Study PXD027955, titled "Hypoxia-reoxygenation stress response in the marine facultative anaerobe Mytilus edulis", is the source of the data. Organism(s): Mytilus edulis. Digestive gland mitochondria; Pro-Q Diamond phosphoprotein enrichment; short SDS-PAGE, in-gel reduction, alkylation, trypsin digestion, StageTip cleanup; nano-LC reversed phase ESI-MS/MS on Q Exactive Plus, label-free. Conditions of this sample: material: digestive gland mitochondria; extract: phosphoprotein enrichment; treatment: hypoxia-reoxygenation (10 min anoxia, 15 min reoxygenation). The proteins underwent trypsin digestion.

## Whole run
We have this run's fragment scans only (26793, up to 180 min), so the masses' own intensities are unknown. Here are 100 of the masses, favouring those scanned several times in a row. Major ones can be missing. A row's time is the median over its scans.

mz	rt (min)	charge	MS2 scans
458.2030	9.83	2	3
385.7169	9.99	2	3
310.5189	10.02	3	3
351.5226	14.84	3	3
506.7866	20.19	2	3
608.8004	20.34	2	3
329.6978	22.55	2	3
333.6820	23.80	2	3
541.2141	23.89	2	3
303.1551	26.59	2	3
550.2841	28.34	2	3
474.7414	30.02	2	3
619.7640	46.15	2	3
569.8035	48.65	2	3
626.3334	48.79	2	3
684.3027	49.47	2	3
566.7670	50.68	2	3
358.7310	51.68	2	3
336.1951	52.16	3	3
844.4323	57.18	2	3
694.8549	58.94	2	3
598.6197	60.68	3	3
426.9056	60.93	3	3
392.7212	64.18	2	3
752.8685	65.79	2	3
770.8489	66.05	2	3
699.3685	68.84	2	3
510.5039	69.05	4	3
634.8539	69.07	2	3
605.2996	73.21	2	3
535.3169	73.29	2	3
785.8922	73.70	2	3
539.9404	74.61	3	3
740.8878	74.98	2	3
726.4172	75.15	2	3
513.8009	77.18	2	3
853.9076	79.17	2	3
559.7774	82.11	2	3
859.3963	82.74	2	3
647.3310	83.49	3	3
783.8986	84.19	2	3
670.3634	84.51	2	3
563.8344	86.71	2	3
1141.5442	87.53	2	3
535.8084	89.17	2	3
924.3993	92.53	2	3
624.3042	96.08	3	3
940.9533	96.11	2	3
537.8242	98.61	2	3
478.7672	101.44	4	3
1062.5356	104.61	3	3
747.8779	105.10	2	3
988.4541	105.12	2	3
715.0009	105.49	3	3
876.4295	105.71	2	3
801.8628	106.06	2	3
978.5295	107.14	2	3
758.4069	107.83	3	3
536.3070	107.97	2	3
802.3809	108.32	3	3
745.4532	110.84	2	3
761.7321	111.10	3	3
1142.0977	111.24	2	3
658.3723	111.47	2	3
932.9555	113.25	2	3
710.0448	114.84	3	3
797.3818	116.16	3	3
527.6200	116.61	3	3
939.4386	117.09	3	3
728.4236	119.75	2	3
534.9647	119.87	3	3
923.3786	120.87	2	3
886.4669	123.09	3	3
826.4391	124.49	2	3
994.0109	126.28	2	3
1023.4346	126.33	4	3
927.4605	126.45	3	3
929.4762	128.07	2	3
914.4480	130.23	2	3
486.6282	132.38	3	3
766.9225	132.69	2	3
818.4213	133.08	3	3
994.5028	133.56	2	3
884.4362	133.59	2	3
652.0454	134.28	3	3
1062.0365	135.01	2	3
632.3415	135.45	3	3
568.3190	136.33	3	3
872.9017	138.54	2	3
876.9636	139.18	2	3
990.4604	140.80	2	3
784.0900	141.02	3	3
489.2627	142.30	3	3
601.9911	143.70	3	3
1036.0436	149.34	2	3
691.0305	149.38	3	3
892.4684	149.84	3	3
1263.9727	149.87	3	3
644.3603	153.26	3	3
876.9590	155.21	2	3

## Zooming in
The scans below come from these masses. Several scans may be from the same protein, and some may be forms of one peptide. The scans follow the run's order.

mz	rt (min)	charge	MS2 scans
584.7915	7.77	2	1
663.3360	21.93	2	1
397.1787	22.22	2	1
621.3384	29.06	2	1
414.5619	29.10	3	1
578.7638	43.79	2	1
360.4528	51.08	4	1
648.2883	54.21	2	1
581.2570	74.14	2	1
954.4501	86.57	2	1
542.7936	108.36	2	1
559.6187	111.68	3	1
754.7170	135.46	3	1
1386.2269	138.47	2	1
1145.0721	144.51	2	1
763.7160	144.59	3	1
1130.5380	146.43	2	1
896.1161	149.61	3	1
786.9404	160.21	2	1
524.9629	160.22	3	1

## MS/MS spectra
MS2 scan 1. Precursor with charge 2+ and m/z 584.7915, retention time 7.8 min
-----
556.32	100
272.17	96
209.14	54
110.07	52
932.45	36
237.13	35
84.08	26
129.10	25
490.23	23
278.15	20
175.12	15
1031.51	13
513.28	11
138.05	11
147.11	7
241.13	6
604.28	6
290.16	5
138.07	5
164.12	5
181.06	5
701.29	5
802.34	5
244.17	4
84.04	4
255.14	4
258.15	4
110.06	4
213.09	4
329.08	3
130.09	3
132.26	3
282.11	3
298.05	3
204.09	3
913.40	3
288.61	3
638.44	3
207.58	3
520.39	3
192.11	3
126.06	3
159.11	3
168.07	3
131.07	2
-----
Labelled peaks: y1+ +K (147.11) | y2+ +M (278.15) | y4+ +PD (490.23) | y5+ +N (604.28) | y8+ +AEK (932.45) | y9+ +V (1031.51) | b2+ +HV (237.13) | y1-H2O+ (129.10) | y1-NH3+ (130.09) | b3-H2O+ (290.16) | a2+ (209.14) | imm. E-H2O (84.04) | imm. K-NH3 (84.08) | imm. H (110.07)
Proposed sequence: HVAEKNPDMK 0.99
From: isocitrate dehydrogenase (NAD(+)) (MEDL_51462, A0A8S3TZL8)

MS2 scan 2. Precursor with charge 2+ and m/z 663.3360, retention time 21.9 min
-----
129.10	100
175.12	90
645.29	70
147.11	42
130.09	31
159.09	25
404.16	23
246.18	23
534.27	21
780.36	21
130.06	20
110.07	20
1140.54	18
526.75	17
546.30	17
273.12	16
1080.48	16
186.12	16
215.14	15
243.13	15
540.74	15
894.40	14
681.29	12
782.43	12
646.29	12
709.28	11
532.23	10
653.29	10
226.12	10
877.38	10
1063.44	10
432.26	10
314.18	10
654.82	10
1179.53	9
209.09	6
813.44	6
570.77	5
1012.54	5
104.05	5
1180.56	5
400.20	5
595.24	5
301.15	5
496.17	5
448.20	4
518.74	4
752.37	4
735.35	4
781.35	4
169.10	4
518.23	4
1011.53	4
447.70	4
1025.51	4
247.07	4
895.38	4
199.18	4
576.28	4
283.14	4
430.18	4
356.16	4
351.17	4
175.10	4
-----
Labelled peaks: y1+ +K (147.11) | y2+ +V (246.18) | y3+ +W (432.26) | y4+ +N (546.30) | y6+ +HV (782.43) | y8+ +EN (1025.51) | y9+ +D (1140.54) | y9++ (570.77) | b2+ +GK (186.12) | b3+ +D (301.15) | b4+ +E (430.18) | b6+ +NH (681.29) | b7+ +V (780.36) | b8+ +N (894.40) | b8++ (447.70) | b9+ +W (1080.48) | b9++ (540.74) | b10+ +V (1179.53) | y1-H2O+ (129.10) | y1-NH3+ (130.09) | b2-NH3+ (169.10) | b3-H2O+ (283.14) | b8-NH3+ (877.38) | b9-NH3+ (1063.44) | b9-NH3++ (532.23) | a6+ (653.29) | a7+ (752.37) | prec-NH3++ (654.82) | internal-NHV (351.17) | internal-VNW (400.20) | internal-DENH (496.17) | imm. H (110.07) | imm. W (159.09) | b8++ isotope (448.20)
Proposed sequence: GKDENHVNWVK 0.99
From: CAP1_2 (MEDL_35363, A0A8S3SJS5)

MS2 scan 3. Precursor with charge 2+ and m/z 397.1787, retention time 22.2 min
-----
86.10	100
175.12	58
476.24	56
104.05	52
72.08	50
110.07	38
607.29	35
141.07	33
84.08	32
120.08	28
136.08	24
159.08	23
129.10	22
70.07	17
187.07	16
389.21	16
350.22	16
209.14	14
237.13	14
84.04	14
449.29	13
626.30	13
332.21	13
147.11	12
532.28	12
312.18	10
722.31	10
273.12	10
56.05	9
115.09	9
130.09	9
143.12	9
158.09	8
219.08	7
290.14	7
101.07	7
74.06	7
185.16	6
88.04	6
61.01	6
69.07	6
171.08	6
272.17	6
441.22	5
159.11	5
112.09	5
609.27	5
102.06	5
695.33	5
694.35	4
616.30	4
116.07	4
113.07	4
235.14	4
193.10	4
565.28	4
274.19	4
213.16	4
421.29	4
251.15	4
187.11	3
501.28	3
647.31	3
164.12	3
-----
Labelled peaks: y1+ +R (175.12) | y2+ +D (290.14) | y3+ +V (389.21) | y4+ +S (476.24) | y5+ +M (607.29) | y6+ +D (722.31) | b2+ +AD (187.07) | y1-NH3+ (158.09) | y2-NH3+ (273.12) | a2+ (159.08) | imm. V (72.08) | imm. D (88.04) | imm. M (104.05) | imm. R-NH3 (112.09)
Proposed sequence: ADMSVDR 0.99
From: asparagine--tRNA ligase (MEDL_65889, A0A8S3VAZ9)
Probable co-eluting peptide: HVLVIGQEHR, 3+, precursor 396.56. Ions: b2+ (237.13) | y2+ (312.18) | b3+ (350.22) | y3+ (441.22) | b4+ (449.29) | y5+ (626.30)

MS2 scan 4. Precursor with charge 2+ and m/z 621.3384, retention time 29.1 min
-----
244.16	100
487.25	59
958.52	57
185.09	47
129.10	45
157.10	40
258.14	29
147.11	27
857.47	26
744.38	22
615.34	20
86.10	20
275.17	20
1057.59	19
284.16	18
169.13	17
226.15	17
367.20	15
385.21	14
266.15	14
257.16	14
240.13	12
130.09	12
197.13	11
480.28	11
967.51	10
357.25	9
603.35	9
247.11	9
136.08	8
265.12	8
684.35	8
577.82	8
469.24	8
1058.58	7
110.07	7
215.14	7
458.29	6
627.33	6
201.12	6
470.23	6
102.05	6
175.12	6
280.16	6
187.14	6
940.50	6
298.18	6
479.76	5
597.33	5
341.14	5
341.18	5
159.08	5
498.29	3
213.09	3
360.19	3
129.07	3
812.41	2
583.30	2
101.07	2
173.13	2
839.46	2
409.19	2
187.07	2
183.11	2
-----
Labelled peaks: y1+ +K (147.11) | y2+ +Q (275.17) | y4+ +PD (487.25) | y5+ +K (615.34) | y6+ +E (744.38) | y7+ +L (857.47) | y8+ +T (958.52) | y8++ (479.76) | y9+ +V (1057.59) | y10++ +P (577.82) | b2+ +SP (185.09) | b3+ +V (284.16) | b4+ +T (385.21) | b5+ +L (498.29) | b6+ +E (627.33) | b9+ +KPD (967.51) | y1-H2O+ (129.10) | y1-NH3+ (130.09) | y2-H2O+ (257.16) | y2-NH3+ (258.14) | y4-H2O+ (469.24) | y4-NH3+ (470.23) | y5-H2O+ (597.33) | y7-H2O+ (839.46) | y8-H2O+ (940.50) | b3-H2O+ (266.15) | b4-H2O+ (367.20) | b5-H2O+ (480.28) | a2+ (157.10) | internal-PV-CO (169.13) | internal-VT-CO (173.13) | internal-VT-H2O (183.11) | internal-TL-CO (187.14) | internal-PV (197.13) | internal-VT (201.12) | internal-PD (213.09) | internal-TL (215.14) | internal-KP (226.15) | internal-PVT-H2O (280.16) | internal-PVT (298.18) | internal-PDQ (341.14) | internal-KPD (341.18) | imm. L/I (86.10) | imm. Q (101.07) | imm. E (102.05)
Proposed sequence: SPVTLEKPDQK 0.99
From: NADH-cytochrome b5 reductase (MEDL_24810, A0A8S3RX71)

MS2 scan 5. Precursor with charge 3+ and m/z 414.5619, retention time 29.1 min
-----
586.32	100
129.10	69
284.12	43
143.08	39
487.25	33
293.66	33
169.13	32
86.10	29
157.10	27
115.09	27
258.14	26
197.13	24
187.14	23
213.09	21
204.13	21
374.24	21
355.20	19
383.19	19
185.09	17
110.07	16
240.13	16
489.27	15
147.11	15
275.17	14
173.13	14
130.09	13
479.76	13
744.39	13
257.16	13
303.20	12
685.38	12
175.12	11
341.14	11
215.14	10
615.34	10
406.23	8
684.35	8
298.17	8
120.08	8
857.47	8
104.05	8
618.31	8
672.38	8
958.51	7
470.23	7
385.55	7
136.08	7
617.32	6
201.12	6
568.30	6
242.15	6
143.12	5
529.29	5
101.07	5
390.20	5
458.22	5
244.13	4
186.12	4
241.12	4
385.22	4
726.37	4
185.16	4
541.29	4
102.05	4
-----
Same neutral mass as scan 4, in a different charge state and at about the same time. Shared peaks include that scan's y1+, y2+, y4+, y5+, y6+, y7+, y8+ and y8++.
Labelled peaks: y1+ +K (147.11) | y2+ +Q (275.17) | y3+ +D (390.20) | y4+ +P (487.25) | y4++ (244.13) | y5+ +K (615.34) | y6+ +E (744.39) | y7+ +L (857.47) | y8+ +T (958.51) | y8++ (479.76) | y9++ +V (529.29) | y10+++ +P (385.55) | b2+ +SP (185.09) | y1-H2O+ (129.10) | y1-NH3+ (130.09) | y2-H2O+ (257.16) | y2-NH3+ (258.14) | y4-NH3+ (470.23) | y6-H2O+ (726.37) | a2+ (157.10) | internal-PVT (298.17) | internal-PDQ (341.14) | internal-EKP (355.20) | imm. L/I (86.10) | imm. Q (101.07) | imm. E (102.05)
Proposed sequence: SPVTLEKPDQK 0.99
From: NADH-cytochrome b5 reductase (MEDL_24810, A0A8S3RX71)
Probable co-eluting peptide: AAVPDAVGK, 2+, precursor 414.23. Ions: b2+ (143.08) | y2+ (204.13) | b3+ (242.15) | y3+ (303.20) | y4+ (374.24) | y5+ (489.27) | y6+ (586.32) | y7+ (685.38)

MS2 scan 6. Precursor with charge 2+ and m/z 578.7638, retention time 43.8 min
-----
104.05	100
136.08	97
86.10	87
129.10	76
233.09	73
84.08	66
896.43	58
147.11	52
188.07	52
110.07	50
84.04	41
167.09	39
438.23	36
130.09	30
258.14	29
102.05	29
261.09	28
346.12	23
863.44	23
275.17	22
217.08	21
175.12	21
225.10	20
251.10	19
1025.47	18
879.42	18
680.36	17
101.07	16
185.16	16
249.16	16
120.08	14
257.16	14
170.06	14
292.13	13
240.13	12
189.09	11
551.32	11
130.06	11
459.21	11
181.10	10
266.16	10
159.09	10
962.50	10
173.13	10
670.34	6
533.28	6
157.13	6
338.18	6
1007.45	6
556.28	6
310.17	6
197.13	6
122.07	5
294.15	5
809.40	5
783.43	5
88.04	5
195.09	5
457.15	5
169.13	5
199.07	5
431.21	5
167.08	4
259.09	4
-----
Labelled peaks: y1+ +K (147.11) | y2+ +Q (275.17) | y3+ +Y (438.23) | y4+ +L (551.32) | y5+ +E (680.36) | y6+ +E (809.40) | y7+ +S (896.43) | y8+ +E (1025.47) | b2+ +ME (261.09) | y1-H2O+ (129.10) | y1-NH3+ (130.09) | y2-H2O+ (257.16) | y2-NH3+ (258.14) | a2+ (233.09) | internal-ES-CO (189.09) | internal-ES-H2O (199.07) | internal-ES (217.08) | internal-EE (259.09) | internal-YQ (292.13) | internal-ESE (346.12) | internal-SEEL (459.21) | imm. E-H2O (84.04) | imm. K-NH3 (84.08) | imm. L/I (86.10) | imm. Q (101.07) | imm. E (102.05) | imm. M (104.05) | imm. Y (136.08)
Proposed sequence: MESEELYQK 0.99
From: Large ribosomal subunit protein mL40 (MEDL_14018, A0A8S3QUU8)

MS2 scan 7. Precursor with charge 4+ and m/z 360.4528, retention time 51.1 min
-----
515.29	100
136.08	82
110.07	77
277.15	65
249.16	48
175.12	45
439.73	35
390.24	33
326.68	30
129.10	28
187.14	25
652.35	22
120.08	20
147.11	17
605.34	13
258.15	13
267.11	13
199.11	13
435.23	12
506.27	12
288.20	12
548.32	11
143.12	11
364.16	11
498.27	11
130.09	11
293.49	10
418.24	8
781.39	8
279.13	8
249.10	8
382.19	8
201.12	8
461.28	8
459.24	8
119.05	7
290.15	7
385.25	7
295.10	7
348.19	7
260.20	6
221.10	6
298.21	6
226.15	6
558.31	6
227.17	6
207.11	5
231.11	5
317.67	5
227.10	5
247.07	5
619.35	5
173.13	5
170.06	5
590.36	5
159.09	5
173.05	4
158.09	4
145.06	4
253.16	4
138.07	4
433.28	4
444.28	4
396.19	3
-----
Labelled peaks: y1+ +R (175.12) | y2+ +D (290.15) | y3+ +K (418.24) | y4+ +P (515.29) | y4++ (258.15) | y5+ +H (652.35) | y5++ (326.68) | y6+ +E (781.39) | y7++ +P (439.73) | y7+++ (293.49) | b2+ +YL (277.15) | b3+ +L (390.24) | b4+ +A (461.28) | y1-NH3+ (158.09) | y4-NH3+ (498.27) | y5-H2O++ (317.67) | y6-H2O++ (382.19) | a2+ (249.16) | a4+ (433.28) | internal-PE-CO (199.11) | internal-PK (226.15) | internal-PE (227.10) | internal-LL (227.17) | internal-EH-H2O (249.10) | internal-EH (267.11) | internal-PEH (364.16) | imm. H (110.07) | imm. Y (136.08)
Proposed sequence: YLLAVPEHPKDR selected as M+1 0.99
From: long-chain-fatty-acid--CoA ligase (MEDL_19201, A0A8S3R9D1)

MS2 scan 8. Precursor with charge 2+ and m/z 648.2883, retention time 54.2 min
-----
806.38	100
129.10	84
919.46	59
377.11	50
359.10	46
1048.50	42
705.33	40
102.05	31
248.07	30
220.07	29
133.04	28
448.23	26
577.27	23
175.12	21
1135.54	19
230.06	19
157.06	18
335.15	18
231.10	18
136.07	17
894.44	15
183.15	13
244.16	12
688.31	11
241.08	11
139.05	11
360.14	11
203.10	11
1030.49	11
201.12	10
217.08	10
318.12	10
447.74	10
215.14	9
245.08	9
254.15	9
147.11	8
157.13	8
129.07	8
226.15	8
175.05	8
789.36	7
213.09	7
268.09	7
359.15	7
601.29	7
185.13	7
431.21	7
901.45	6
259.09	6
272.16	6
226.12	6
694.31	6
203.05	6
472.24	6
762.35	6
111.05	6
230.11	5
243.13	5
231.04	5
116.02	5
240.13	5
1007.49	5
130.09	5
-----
Labelled peaks: y1+ +R (175.12) | y2+ +C[+57.0215] (335.15) | y3+ +I (448.23) | y4+ +E (577.27) | y5+ +Q (705.33) | y6+ +T (806.38) | y7+ +L (919.46) | y8+ +E (1048.50) | y9+ +S (1135.54) | b2+ +C[+57.0215]S (248.07) | b3+ +E (377.11) | y2-NH3+ (318.12) | y3-NH3+ (431.21) | y5-NH3+ (688.31) | y7-H2O+ (901.45) | y8-H2O+ (1030.49) | b2-H2O+ (230.06) | b3-H2O+ (359.10) | a1+ (133.04) | a2+ (220.07) | internal-LT (215.14) | internal-SE (217.08) | internal-TQ (230.11) | internal-EL (243.13) | internal-TQE (359.15) | internal-ELTQ (472.24) | imm. E (102.05)
Proposed sequence: C[+57.0215]SELTQEIC[+57.0215]R 0.99
From: isocitrate dehydrogenase (NAD(+)) (MEDL_51462, A0A8S3TZL8)

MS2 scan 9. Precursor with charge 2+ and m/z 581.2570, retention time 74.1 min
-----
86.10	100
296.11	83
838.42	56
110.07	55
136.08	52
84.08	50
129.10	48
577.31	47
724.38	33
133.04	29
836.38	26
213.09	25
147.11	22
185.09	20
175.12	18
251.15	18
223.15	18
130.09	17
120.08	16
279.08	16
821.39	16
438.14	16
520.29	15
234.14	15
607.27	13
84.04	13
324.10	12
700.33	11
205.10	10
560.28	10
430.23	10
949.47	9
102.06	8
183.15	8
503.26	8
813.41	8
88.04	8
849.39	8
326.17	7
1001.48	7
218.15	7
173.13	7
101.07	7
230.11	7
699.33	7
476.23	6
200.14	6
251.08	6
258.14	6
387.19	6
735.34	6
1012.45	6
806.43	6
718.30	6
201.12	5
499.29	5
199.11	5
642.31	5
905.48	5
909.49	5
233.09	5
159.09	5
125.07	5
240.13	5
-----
Labelled peaks: y1+ +R (175.12) | y4+ +PTF (520.29) | y5+ +G (577.31) | y6+ +F (724.38) | y7+ +N (838.42) | y8+ +Y (1001.48) | b2+ +C[+57.0215]Y (324.10) | b3+ +N (438.14) | y4-NH3+ (503.26) | y5-NH3+ (560.28) | y7-NH3+ (821.39) | a1+ (133.04) | a2+ (296.11) | imm. F (120.08) | imm. Y (136.08)
Proposed sequence: C[+57.0215]YNFGPTFR 0.90
From: asparagine--tRNA ligase (MEDL_65889, A0A8S3VAZ9)

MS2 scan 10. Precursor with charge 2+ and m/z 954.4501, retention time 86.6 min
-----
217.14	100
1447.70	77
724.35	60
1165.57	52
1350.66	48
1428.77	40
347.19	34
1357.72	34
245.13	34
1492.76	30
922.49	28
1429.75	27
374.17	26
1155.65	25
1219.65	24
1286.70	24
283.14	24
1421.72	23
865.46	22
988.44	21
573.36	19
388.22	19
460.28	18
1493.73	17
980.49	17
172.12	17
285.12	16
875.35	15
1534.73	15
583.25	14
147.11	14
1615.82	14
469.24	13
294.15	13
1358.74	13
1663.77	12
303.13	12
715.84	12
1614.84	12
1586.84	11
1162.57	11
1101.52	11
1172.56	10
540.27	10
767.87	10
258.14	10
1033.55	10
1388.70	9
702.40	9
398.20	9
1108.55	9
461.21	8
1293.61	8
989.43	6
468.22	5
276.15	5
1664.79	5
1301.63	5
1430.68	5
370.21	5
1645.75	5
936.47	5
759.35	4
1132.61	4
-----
Labelled peaks: y1+ +K (147.11) | y2+ +E (276.15) | y3+ +A (347.19) | y4+ +L (460.28) | y5+ +L (573.36) | y6+ +E (702.40) | y7+ +Y (865.46) | y8+ +D (980.49) | y9+ +Q (1108.55) | y10+ +G (1165.57) | y13+ +PGQ (1447.70) | y13++ (724.35) | y14+ +S (1534.73) | y14++ (767.87) | y15+ +E (1663.77) | b2+ +MI (245.13) | b3+ +E (374.17) | b4+ +S (461.21) | y2-H2O+ (258.14) | y13-NH3+ (1430.68) | y13-NH3++ (715.84) | y14-NH3++ (759.35) | a2+ (217.14) | internal-PGQ (283.14) | internal-PGQGQ (468.22) | internal-PGQGQD (583.25)
Proposed sequence: MIESPGQGQDYELLAEK 0.90
From: asparagine--tRNA ligase (MEDL_65889, A0A8S3VAZ9)
Probable co-eluting peptide: SGTGIAAMSVMRPELIM[+15.9949]K, 2+, precursor 954.49. Ions: y2+ (294.15) | b4+ (303.13) | y8+ (1033.55) | y9+ (1132.61) | b12+ (1162.57) | y10+ (1219.65) | y12+ (1421.72) | y13+ (1492.76)

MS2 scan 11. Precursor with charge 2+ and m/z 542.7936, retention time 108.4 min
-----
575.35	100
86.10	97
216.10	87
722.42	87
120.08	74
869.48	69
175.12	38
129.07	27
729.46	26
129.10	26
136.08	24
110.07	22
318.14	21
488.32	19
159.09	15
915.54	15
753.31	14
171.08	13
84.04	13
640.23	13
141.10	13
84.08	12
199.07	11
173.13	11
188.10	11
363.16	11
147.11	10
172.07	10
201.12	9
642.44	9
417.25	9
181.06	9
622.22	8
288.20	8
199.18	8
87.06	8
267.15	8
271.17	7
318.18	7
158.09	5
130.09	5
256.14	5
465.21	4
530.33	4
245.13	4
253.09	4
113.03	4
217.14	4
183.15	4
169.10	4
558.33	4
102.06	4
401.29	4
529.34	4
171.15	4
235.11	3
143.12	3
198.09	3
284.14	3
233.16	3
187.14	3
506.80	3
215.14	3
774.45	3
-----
Labelled peaks: y1+ +R (175.12) | y2+ +L (288.20) | y3+ +L (401.29) | y4+ +S (488.32) | y5+ +S (575.35) | y6+ +F (722.42) | y7+ +F (869.48) | b2+ +TN (216.10) | b3+ +F (363.16) | y1-NH3+ (158.09) | y2-NH3+ (271.17) | b2-H2O+ (198.09) | b2-NH3+ (199.07) | a2+ (188.10) | internal-SL-CO (173.13) | internal-SL (201.12) | internal-FS (235.11) | imm. L/I (86.10) | imm. N (87.06) | imm. F (120.08)
Proposed sequence: TNFFSSLLR 0.99
From: asparagine--tRNA ligase (MEDL_65889, A0A8S3VAZ9)
Probable co-eluting peptide: DHADSNIVIMLVGNK, 3+, precursor 542.61. Ions: y1+ (147.11) | b2+ (253.09) | y3+ (318.18) | y4+ (417.25) | y5+ (530.33) | b6+ (640.23) | b7+ (753.31) | y7+ (774.45)

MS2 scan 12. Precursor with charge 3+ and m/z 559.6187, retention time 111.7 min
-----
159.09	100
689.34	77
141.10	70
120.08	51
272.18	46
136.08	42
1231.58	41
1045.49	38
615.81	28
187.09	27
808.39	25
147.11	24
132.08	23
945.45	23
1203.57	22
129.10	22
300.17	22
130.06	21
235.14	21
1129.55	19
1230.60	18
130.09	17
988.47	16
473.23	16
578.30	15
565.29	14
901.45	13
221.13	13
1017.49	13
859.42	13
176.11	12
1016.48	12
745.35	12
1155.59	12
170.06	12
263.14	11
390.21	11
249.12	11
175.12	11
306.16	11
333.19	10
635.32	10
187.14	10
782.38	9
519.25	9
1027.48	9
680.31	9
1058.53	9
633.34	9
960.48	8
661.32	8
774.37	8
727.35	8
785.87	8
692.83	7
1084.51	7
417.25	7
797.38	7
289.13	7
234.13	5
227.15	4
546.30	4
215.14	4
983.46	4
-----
Labelled peaks: y1+ +K (147.11) | y2+ +W (333.19) | y3+ +G (390.21) | y4+ +E (519.25) | y6+ +PE (745.35) | y7+ +R (901.45) | y8+ +D (1016.48) | y9+ +L (1129.55) | y9++ (565.29) | y10+ +T (1230.60) | y10++ (615.81) | y11++ +F (689.34) | y12++ +W (782.38) | b2+ +LW (300.17) | y1-H2O+ (129.10) | y1-NH3+ (130.09) | y6-H2O+ (727.35) | b10-H2O++ (635.32) | a2+ (272.18) | internal-TL-CO (187.14) | internal-TL (215.14) | internal-FT-CO (221.13) | internal-FT (249.12) | imm. F (120.08) | imm. W (159.09)
Proposed sequence: LWFTLDRPEEGWK 0.99
From: NADH-cytochrome b5 reductase (MEDL_24810, A0A8S3RX71)

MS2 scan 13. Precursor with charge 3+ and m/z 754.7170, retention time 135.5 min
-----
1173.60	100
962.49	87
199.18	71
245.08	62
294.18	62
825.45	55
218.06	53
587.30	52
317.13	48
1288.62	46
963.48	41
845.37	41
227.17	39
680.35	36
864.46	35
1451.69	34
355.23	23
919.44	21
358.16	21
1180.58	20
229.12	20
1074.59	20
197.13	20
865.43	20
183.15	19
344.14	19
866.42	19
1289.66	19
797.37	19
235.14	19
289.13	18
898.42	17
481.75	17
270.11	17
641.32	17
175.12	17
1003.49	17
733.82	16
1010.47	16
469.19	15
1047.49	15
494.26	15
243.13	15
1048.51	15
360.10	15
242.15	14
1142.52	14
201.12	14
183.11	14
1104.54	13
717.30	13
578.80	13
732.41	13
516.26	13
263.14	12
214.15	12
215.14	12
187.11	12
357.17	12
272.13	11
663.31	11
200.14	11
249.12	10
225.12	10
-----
Labelled peaks: y2+ +FK (294.18) | y4+ +AE (494.26) | y5+ +F (641.32) | y7+ +AL (825.45) | y10+ +PNH (1173.60) | y10++ (587.30) | y11+ +D (1288.62) | y12+ +Y (1451.69) | b2+ +LL (227.17) | b3+ +Q (355.23) | y10-NH3++ (578.80) | a2+ (199.18) | internal-DEV (344.14) | internal-QLD (357.17) | internal-LDE (358.16)
Proposed sequence: LLQLDEVYDPNHALFAEFK 0.99
From: ARAP1 (MEDL_31738, A0A8S3SJB3)

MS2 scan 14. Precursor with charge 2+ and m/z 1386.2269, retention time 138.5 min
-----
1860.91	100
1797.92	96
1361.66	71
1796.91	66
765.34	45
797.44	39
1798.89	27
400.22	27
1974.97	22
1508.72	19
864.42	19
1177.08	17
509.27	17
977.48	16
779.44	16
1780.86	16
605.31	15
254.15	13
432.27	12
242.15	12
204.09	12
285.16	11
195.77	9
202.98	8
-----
Labelled peaks: -
Proposed sequence: unknown

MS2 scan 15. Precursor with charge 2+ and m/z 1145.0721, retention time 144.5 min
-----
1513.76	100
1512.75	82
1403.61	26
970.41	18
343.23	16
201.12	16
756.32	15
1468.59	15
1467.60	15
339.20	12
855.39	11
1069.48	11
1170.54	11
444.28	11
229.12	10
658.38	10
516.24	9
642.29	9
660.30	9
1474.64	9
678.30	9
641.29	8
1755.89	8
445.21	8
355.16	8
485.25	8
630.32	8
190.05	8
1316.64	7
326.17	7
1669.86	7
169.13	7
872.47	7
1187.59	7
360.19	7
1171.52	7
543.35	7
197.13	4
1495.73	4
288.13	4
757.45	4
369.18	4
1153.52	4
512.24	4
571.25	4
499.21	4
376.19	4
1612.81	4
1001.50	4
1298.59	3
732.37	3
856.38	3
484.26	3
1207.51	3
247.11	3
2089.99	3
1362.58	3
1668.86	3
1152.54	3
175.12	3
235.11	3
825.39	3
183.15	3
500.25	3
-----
Labelled peaks: y3+ +PVK (343.23) | y4+ +T (444.28) | y5+ +V (543.35) | y6+ +D (658.38) | y7+ +V (757.45) | y8+ +D (872.47) | y9+ +E (1001.50) | y10+ +W (1187.59) | y11+ +E (1316.64) | y13+ +PV (1512.75) | y15+ +GV (1668.86) | y16+ +S (1755.89) | b2+ +DI (229.12) | b3+ +F (376.19) | b7+ (678.30) | y13-NH3+ (1495.73) | b4-H2O+ (445.21) | b5-H2O+ (516.24) | b7-H2O+ (660.30) | a2+ (201.12) | internal-PVE (326.17) | internal-PVEW (512.24) | internal-PVEWE (641.29) | internal-PVEWED (756.32) | y13+ isotope (1513.76)
Proposed sequence: DIFSASGVPVEWEDVDVTPVK 0.99
From: isocitrate dehydrogenase (NAD(+)) (MEDL_51462, A0A8S3TZL8)

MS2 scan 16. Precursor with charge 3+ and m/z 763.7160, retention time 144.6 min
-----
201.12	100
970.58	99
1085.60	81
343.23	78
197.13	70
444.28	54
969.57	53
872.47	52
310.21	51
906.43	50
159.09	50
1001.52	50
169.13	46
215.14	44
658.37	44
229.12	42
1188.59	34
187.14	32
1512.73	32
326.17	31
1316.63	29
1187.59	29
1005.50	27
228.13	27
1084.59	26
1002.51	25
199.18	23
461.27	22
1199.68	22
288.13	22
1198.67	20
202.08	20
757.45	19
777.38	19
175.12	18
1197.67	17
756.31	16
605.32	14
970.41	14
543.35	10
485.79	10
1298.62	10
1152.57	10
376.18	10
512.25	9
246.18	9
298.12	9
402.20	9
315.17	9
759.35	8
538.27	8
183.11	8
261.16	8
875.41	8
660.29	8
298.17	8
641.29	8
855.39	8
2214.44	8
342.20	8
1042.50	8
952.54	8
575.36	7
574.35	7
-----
The same neutral mass as scan 15, in a different charge state and at about the same time. Recurring here: that scan's y4+, y5+, y6+, y7+, y8+, y9+, y10+ and y11+.
Labelled peaks: y2+ +VK (246.18) | y3+ +P (343.23) | y4+ +T (444.28) | y5+ +V (543.35) | y6+ +D (658.37) | y7+ +V (757.45) | y8+ +D (872.47) | y9+ +E (1001.52) | y10+ +W (1187.59) | y11+ +E (1316.63) | b2+ +DI (229.12) | b3+ +F (376.18) | b8+ (777.38) | y11-H2O+ (1298.62) | b7-H2O+ (660.29) | b8-H2O+ (759.35) | a2+ (201.12) | internal-VTP (298.17) | internal-ASGV (315.17) | internal-PVE (326.17) | internal-PVEW (512.25) | imm. W (159.09) | y10+ isotope (1188.59)
Proposed sequence: DIFSASGVPVEWEDVDVTPVK 0.99
From: isocitrate dehydrogenase (NAD(+)) (MEDL_51462, A0A8S3TZL8)

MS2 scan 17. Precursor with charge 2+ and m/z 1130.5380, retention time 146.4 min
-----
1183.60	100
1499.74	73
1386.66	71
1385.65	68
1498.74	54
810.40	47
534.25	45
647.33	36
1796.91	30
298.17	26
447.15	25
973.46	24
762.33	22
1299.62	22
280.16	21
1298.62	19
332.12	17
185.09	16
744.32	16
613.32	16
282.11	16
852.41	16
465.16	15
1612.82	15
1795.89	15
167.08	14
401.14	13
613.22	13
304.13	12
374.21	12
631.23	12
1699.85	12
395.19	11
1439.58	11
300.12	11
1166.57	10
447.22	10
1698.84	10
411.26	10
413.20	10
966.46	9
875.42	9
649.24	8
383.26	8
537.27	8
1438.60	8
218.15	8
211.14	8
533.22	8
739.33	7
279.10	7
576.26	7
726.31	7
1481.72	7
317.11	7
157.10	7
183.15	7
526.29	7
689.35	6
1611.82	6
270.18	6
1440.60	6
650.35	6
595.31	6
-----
Labelled peaks: y2+ +AK (218.15) | y4+ +ND (447.22) | y5+ +S (534.25) | y6+ +L (647.33) | y7+ +Y (810.40) | y8+ +Y (973.46) | y10+ +PL (1183.60) | y11+ +D (1298.62) | y12+ +S (1385.65) | y13+ +I (1498.74) | y14+ +I (1611.82) | y15+ +S (1698.84) | y16+ +P (1795.89) | b4+ (465.16) | b6+ +PS (649.24) | b7+ +I (762.33) | b8+ +I (875.42) | y10-NH3+ (1166.57) | y13-NH3+ (1481.72) | b3-H2O+ (332.12) | b4-H2O+ (447.15) | b6-H2O+ (631.23) | b7-H2O+ (744.32) | internal-PS-CO (157.10) | internal-PS-H2O (167.08) | internal-PL-CO (183.15) | internal-PS (185.09) | internal-PL (211.14) | internal-YD (279.10) | internal-PSI-H2O (280.16) | internal-DPS-H2O (282.11) | internal-PSI (298.17) | internal-DPS (300.12) | internal-SND (317.11) | internal-PLY (374.21) | internal-PSII (411.26) | internal-DPSI (413.20) | internal-PLYY (537.27) | internal-PSIISD (613.32) | internal-PLYYL (650.35) | y11+ isotope (1299.62) | y12+ isotope (1386.66) | y13+ isotope (1499.74) | y15+ isotope (1699.85) | y16+ isotope (1796.91)
Proposed sequence: EGYDPSIISDPLYYLSNDAK 0.99
From: long-chain-fatty-acid--CoA ligase (MEDL_19201, A0A8S3R9D1)

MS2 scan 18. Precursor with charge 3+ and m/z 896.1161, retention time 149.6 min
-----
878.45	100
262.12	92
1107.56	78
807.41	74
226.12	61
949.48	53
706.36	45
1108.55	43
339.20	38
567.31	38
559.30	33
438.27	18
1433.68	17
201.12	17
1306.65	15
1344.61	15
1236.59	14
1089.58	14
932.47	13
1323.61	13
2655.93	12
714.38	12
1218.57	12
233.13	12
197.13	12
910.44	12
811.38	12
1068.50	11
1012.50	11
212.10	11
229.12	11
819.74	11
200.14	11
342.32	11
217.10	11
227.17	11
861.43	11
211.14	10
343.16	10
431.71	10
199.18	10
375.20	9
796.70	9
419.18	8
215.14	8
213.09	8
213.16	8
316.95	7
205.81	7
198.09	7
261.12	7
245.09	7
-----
Labelled peaks: y5+ (559.30) | y6+ +F (706.36) | y7+ +T (807.41) | y8+ +A (878.45) | y9+ +A (949.48) | y11+ +GT (1107.56) | y12+ +E (1236.59) | y13+ +S (1323.61) | b2+ +FN (262.12) | b3+ +I (375.20) | y8-NH3+ (861.43) | y9-NH3+ (932.47) | y12-H2O+ (1218.57) | y15-H2O+ (1433.68) | b2-NH3+ (245.09) | internal-VE-CO (201.12) | internal-IP (211.14) | internal-IV (213.16) | internal-PQ (226.12) | internal-VE (229.12) | internal-IPQ (339.20) | internal-PQIV (438.27) | internal-PQIVE (567.31) | internal-PQIVEF (714.38)
Proposed sequence: FNIPQIVEFFGASEGTAATFNVNGR 0.90
From: long-chain-fatty-acid--CoA ligase (MEDL_19201, A0A8S3R9D1)

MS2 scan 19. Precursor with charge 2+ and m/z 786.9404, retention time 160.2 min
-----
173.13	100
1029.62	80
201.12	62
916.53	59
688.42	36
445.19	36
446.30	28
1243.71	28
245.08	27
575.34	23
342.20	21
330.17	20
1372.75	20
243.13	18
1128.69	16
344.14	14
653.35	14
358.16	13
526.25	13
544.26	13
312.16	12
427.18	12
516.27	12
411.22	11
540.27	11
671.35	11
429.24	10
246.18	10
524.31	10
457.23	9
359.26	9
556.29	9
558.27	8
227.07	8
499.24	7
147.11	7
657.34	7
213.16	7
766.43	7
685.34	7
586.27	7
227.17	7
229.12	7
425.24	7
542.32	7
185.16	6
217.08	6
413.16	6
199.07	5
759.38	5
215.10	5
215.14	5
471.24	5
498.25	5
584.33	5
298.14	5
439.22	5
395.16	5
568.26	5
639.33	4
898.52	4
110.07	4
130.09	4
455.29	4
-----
Labelled peaks: y1+ +K (147.11) | y2+ +V (246.18) | y3+ +L (359.26) | y4+ +S (446.30) | y5+ +E (575.34) | y6+ +I (688.42) | y8+ +EV (916.53) | y9+ +L (1029.62) | y10+ +V (1128.69) | y11+ +D (1243.71) | y12+ +E (1372.75) | b2+ +SL (201.12) | b3+ +E (330.17) | b4+ +D (445.19) | b5+ +V (544.26) | b6+ +L (657.34) | y1-NH3+ (130.09) | y8-H2O+ (898.52) | b3-H2O+ (312.16) | b4-H2O+ (427.18) | b5-H2O+ (526.25) | b6-H2O+ (639.33) | a2+ (173.13) | a5+ (516.27) | internal-VL-CO (185.16) | internal-ES-H2O (199.07) | internal-VL (213.16) | internal-DV (215.10) | internal-LE-CO (215.14) | internal-ES (217.08) | internal-ED-H2O (227.07) | internal-EV (229.12) | internal-LE (243.13) | internal-ED (245.08) | internal-VLE (342.20) | internal-EDV (344.14) | internal-LED (358.16) | internal-VIES (429.24) | internal-LEVI (455.29) | internal-LEDV (457.23) | internal-EVIE (471.24)
Proposed sequence: SLEDVLEVIESLVK 0.99
From: asparagine--tRNA ligase (MEDL_65889, A0A8S3VAZ9)

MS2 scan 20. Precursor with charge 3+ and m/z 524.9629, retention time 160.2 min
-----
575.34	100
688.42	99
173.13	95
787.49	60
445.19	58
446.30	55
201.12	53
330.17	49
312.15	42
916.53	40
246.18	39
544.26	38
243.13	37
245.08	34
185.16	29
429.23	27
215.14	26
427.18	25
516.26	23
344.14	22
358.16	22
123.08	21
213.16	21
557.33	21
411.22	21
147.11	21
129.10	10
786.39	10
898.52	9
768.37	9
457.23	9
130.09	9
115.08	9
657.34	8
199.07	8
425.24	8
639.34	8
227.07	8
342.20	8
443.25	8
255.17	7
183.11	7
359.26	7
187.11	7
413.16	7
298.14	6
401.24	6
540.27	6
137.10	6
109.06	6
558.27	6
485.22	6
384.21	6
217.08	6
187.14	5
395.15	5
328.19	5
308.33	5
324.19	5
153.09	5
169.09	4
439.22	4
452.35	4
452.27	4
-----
The same neutral mass as scan 19, at another charge and at about the same time. Shared peaks include that scan's b6+, y1+, y2+, y3+, y4+, y5+, y6+ and y8+.
Labelled peaks: y1+ +K (147.11) | y2+ +V (246.18) | y3+ +L (359.26) | y4+ +S (446.30) | y5+ +E (575.34) | y6+ +I (688.42) | y7+ +V (787.49) | y8+ +E (916.53) | b2+ +SL (201.12) | b3+ +E (330.17) | b4+ +D (445.19) | b5+ +V (544.26) | b6+ +L (657.34) | b7+ +E (786.39) | y1-H2O+ (129.10) | y1-NH3+ (130.09) | y4-NH3++ (215.14) | y5-H2O+ (557.33) | y8-H2O+ (898.52) | b2-H2O+ (183.11) | b3-H2O+ (312.15) | b4-H2O+ (427.18) | b6-H2O+ (639.34) | b7-H2O+ (768.37) | a2+ (173.13) | a5+ (516.26) | internal-VL-CO (185.16) | internal-ES-H2O (199.07) | internal-VL (213.16) | internal-ES (217.08) | internal-ED-H2O (227.07) | internal-LE (243.13) | internal-ED (245.08) | internal-DVL (328.19) | internal-VLE (342.20) | internal-EDV (344.14) | internal-LED (358.16) | internal-VIES (429.23) | internal-IESL (443.25) | internal-LEDV (457.23)
Proposed sequence: SLEDVLEVIESLVK 0.99
From: asparagine--tRNA ligase (MEDL_65889, A0A8S3VAZ9)

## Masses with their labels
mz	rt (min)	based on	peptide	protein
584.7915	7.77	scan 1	HVAEKNPDMK	isocitrate dehydrogenase (NAD(+)) (A0A8S3TZL8)
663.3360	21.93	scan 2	GKDENHVNWVK	CAP1_2 (A0A8S3SJS5)
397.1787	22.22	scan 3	ADMSVDR	asparagine--tRNA ligase (A0A8S3VAZ9)
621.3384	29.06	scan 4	SPVTLEKPDQK	NADH-cytochrome b5 reductase (A0A8S3RX71)
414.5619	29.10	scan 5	SPVTLEKPDQK	NADH-cytochrome b5 reductase (A0A8S3RX71)
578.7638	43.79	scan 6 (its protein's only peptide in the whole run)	MESEELYQK	Large ribosomal subunit protein mL40 (A0A8S3QUU8) (rests on one peptide)
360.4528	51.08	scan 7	YLLAVPEHPKDR selected as M+1	long-chain-fatty-acid--CoA ligase (A0A8S3R9D1)
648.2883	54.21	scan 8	C[+57.0215]SELTQEIC[+57.0215]R	isocitrate dehydrogenase (NAD(+)) (A0A8S3TZL8)
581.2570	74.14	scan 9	C[+57.0215]YNFGPTFR	asparagine--tRNA ligase (A0A8S3VAZ9)
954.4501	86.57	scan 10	MIESPGQGQDYELLAEK	asparagine--tRNA ligase (A0A8S3VAZ9)
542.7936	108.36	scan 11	TNFFSSLLR	asparagine--tRNA ligase (A0A8S3VAZ9)
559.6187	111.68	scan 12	LWFTLDRPEEGWK	NADH-cytochrome b5 reductase (A0A8S3RX71)
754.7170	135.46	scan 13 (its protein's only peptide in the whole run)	LLQLDEVYDPNHALFAEFK	ARAP1 (A0A8S3SJB3) (rests on one peptide)
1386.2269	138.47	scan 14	unknown	-
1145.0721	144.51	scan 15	DIFSASGVPVEWEDVDVTPVK	isocitrate dehydrogenase (NAD(+)) (A0A8S3TZL8)
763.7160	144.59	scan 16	DIFSASGVPVEWEDVDVTPVK	isocitrate dehydrogenase (NAD(+)) (A0A8S3TZL8)
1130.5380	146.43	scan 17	EGYDPSIISDPLYYLSNDAK	long-chain-fatty-acid--CoA ligase (A0A8S3R9D1)
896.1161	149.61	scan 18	FNIPQIVEFFGASEGTAATFNVNGR	long-chain-fatty-acid--CoA ligase (A0A8S3R9D1)
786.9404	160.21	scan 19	SLEDVLEVIESLVK	asparagine--tRNA ligase (A0A8S3VAZ9)
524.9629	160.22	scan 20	SLEDVLEVIESLVK	asparagine--tRNA ligase (A0A8S3VAZ9)

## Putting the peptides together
- Scans 1, 8, 15 and 16: 3 peptides of isocitrate dehydrogenase (NAD(+)) (MEDL_51462, A0A8S3TZL8). These scans cover residues 53-73, 219-228 and 272-281 of its 287 residues.
- Scans 3, 9, 10, 11, 19 and 20: 5 peptides of asparagine--tRNA ligase (MEDL_65889, A0A8S3VAZ9). These scans cover residues 97-113, 148-156, 245-260 and 278-291 of its 403 residues.
- Scans 4, 5 and 12: 2 peptides of NADH-cytochrome b5 reductase (MEDL_24810, A0A8S3RX71). These scans cover residues 37-47 and 240-252 of its 306 residues.
- Scans 7, 17 and 18: 3 peptides of long-chain-fatty-acid--CoA ligase (MEDL_19201, A0A8S3R9D1). These scans cover residues 305-316, 340-364 and 573-592 of its 610 residues.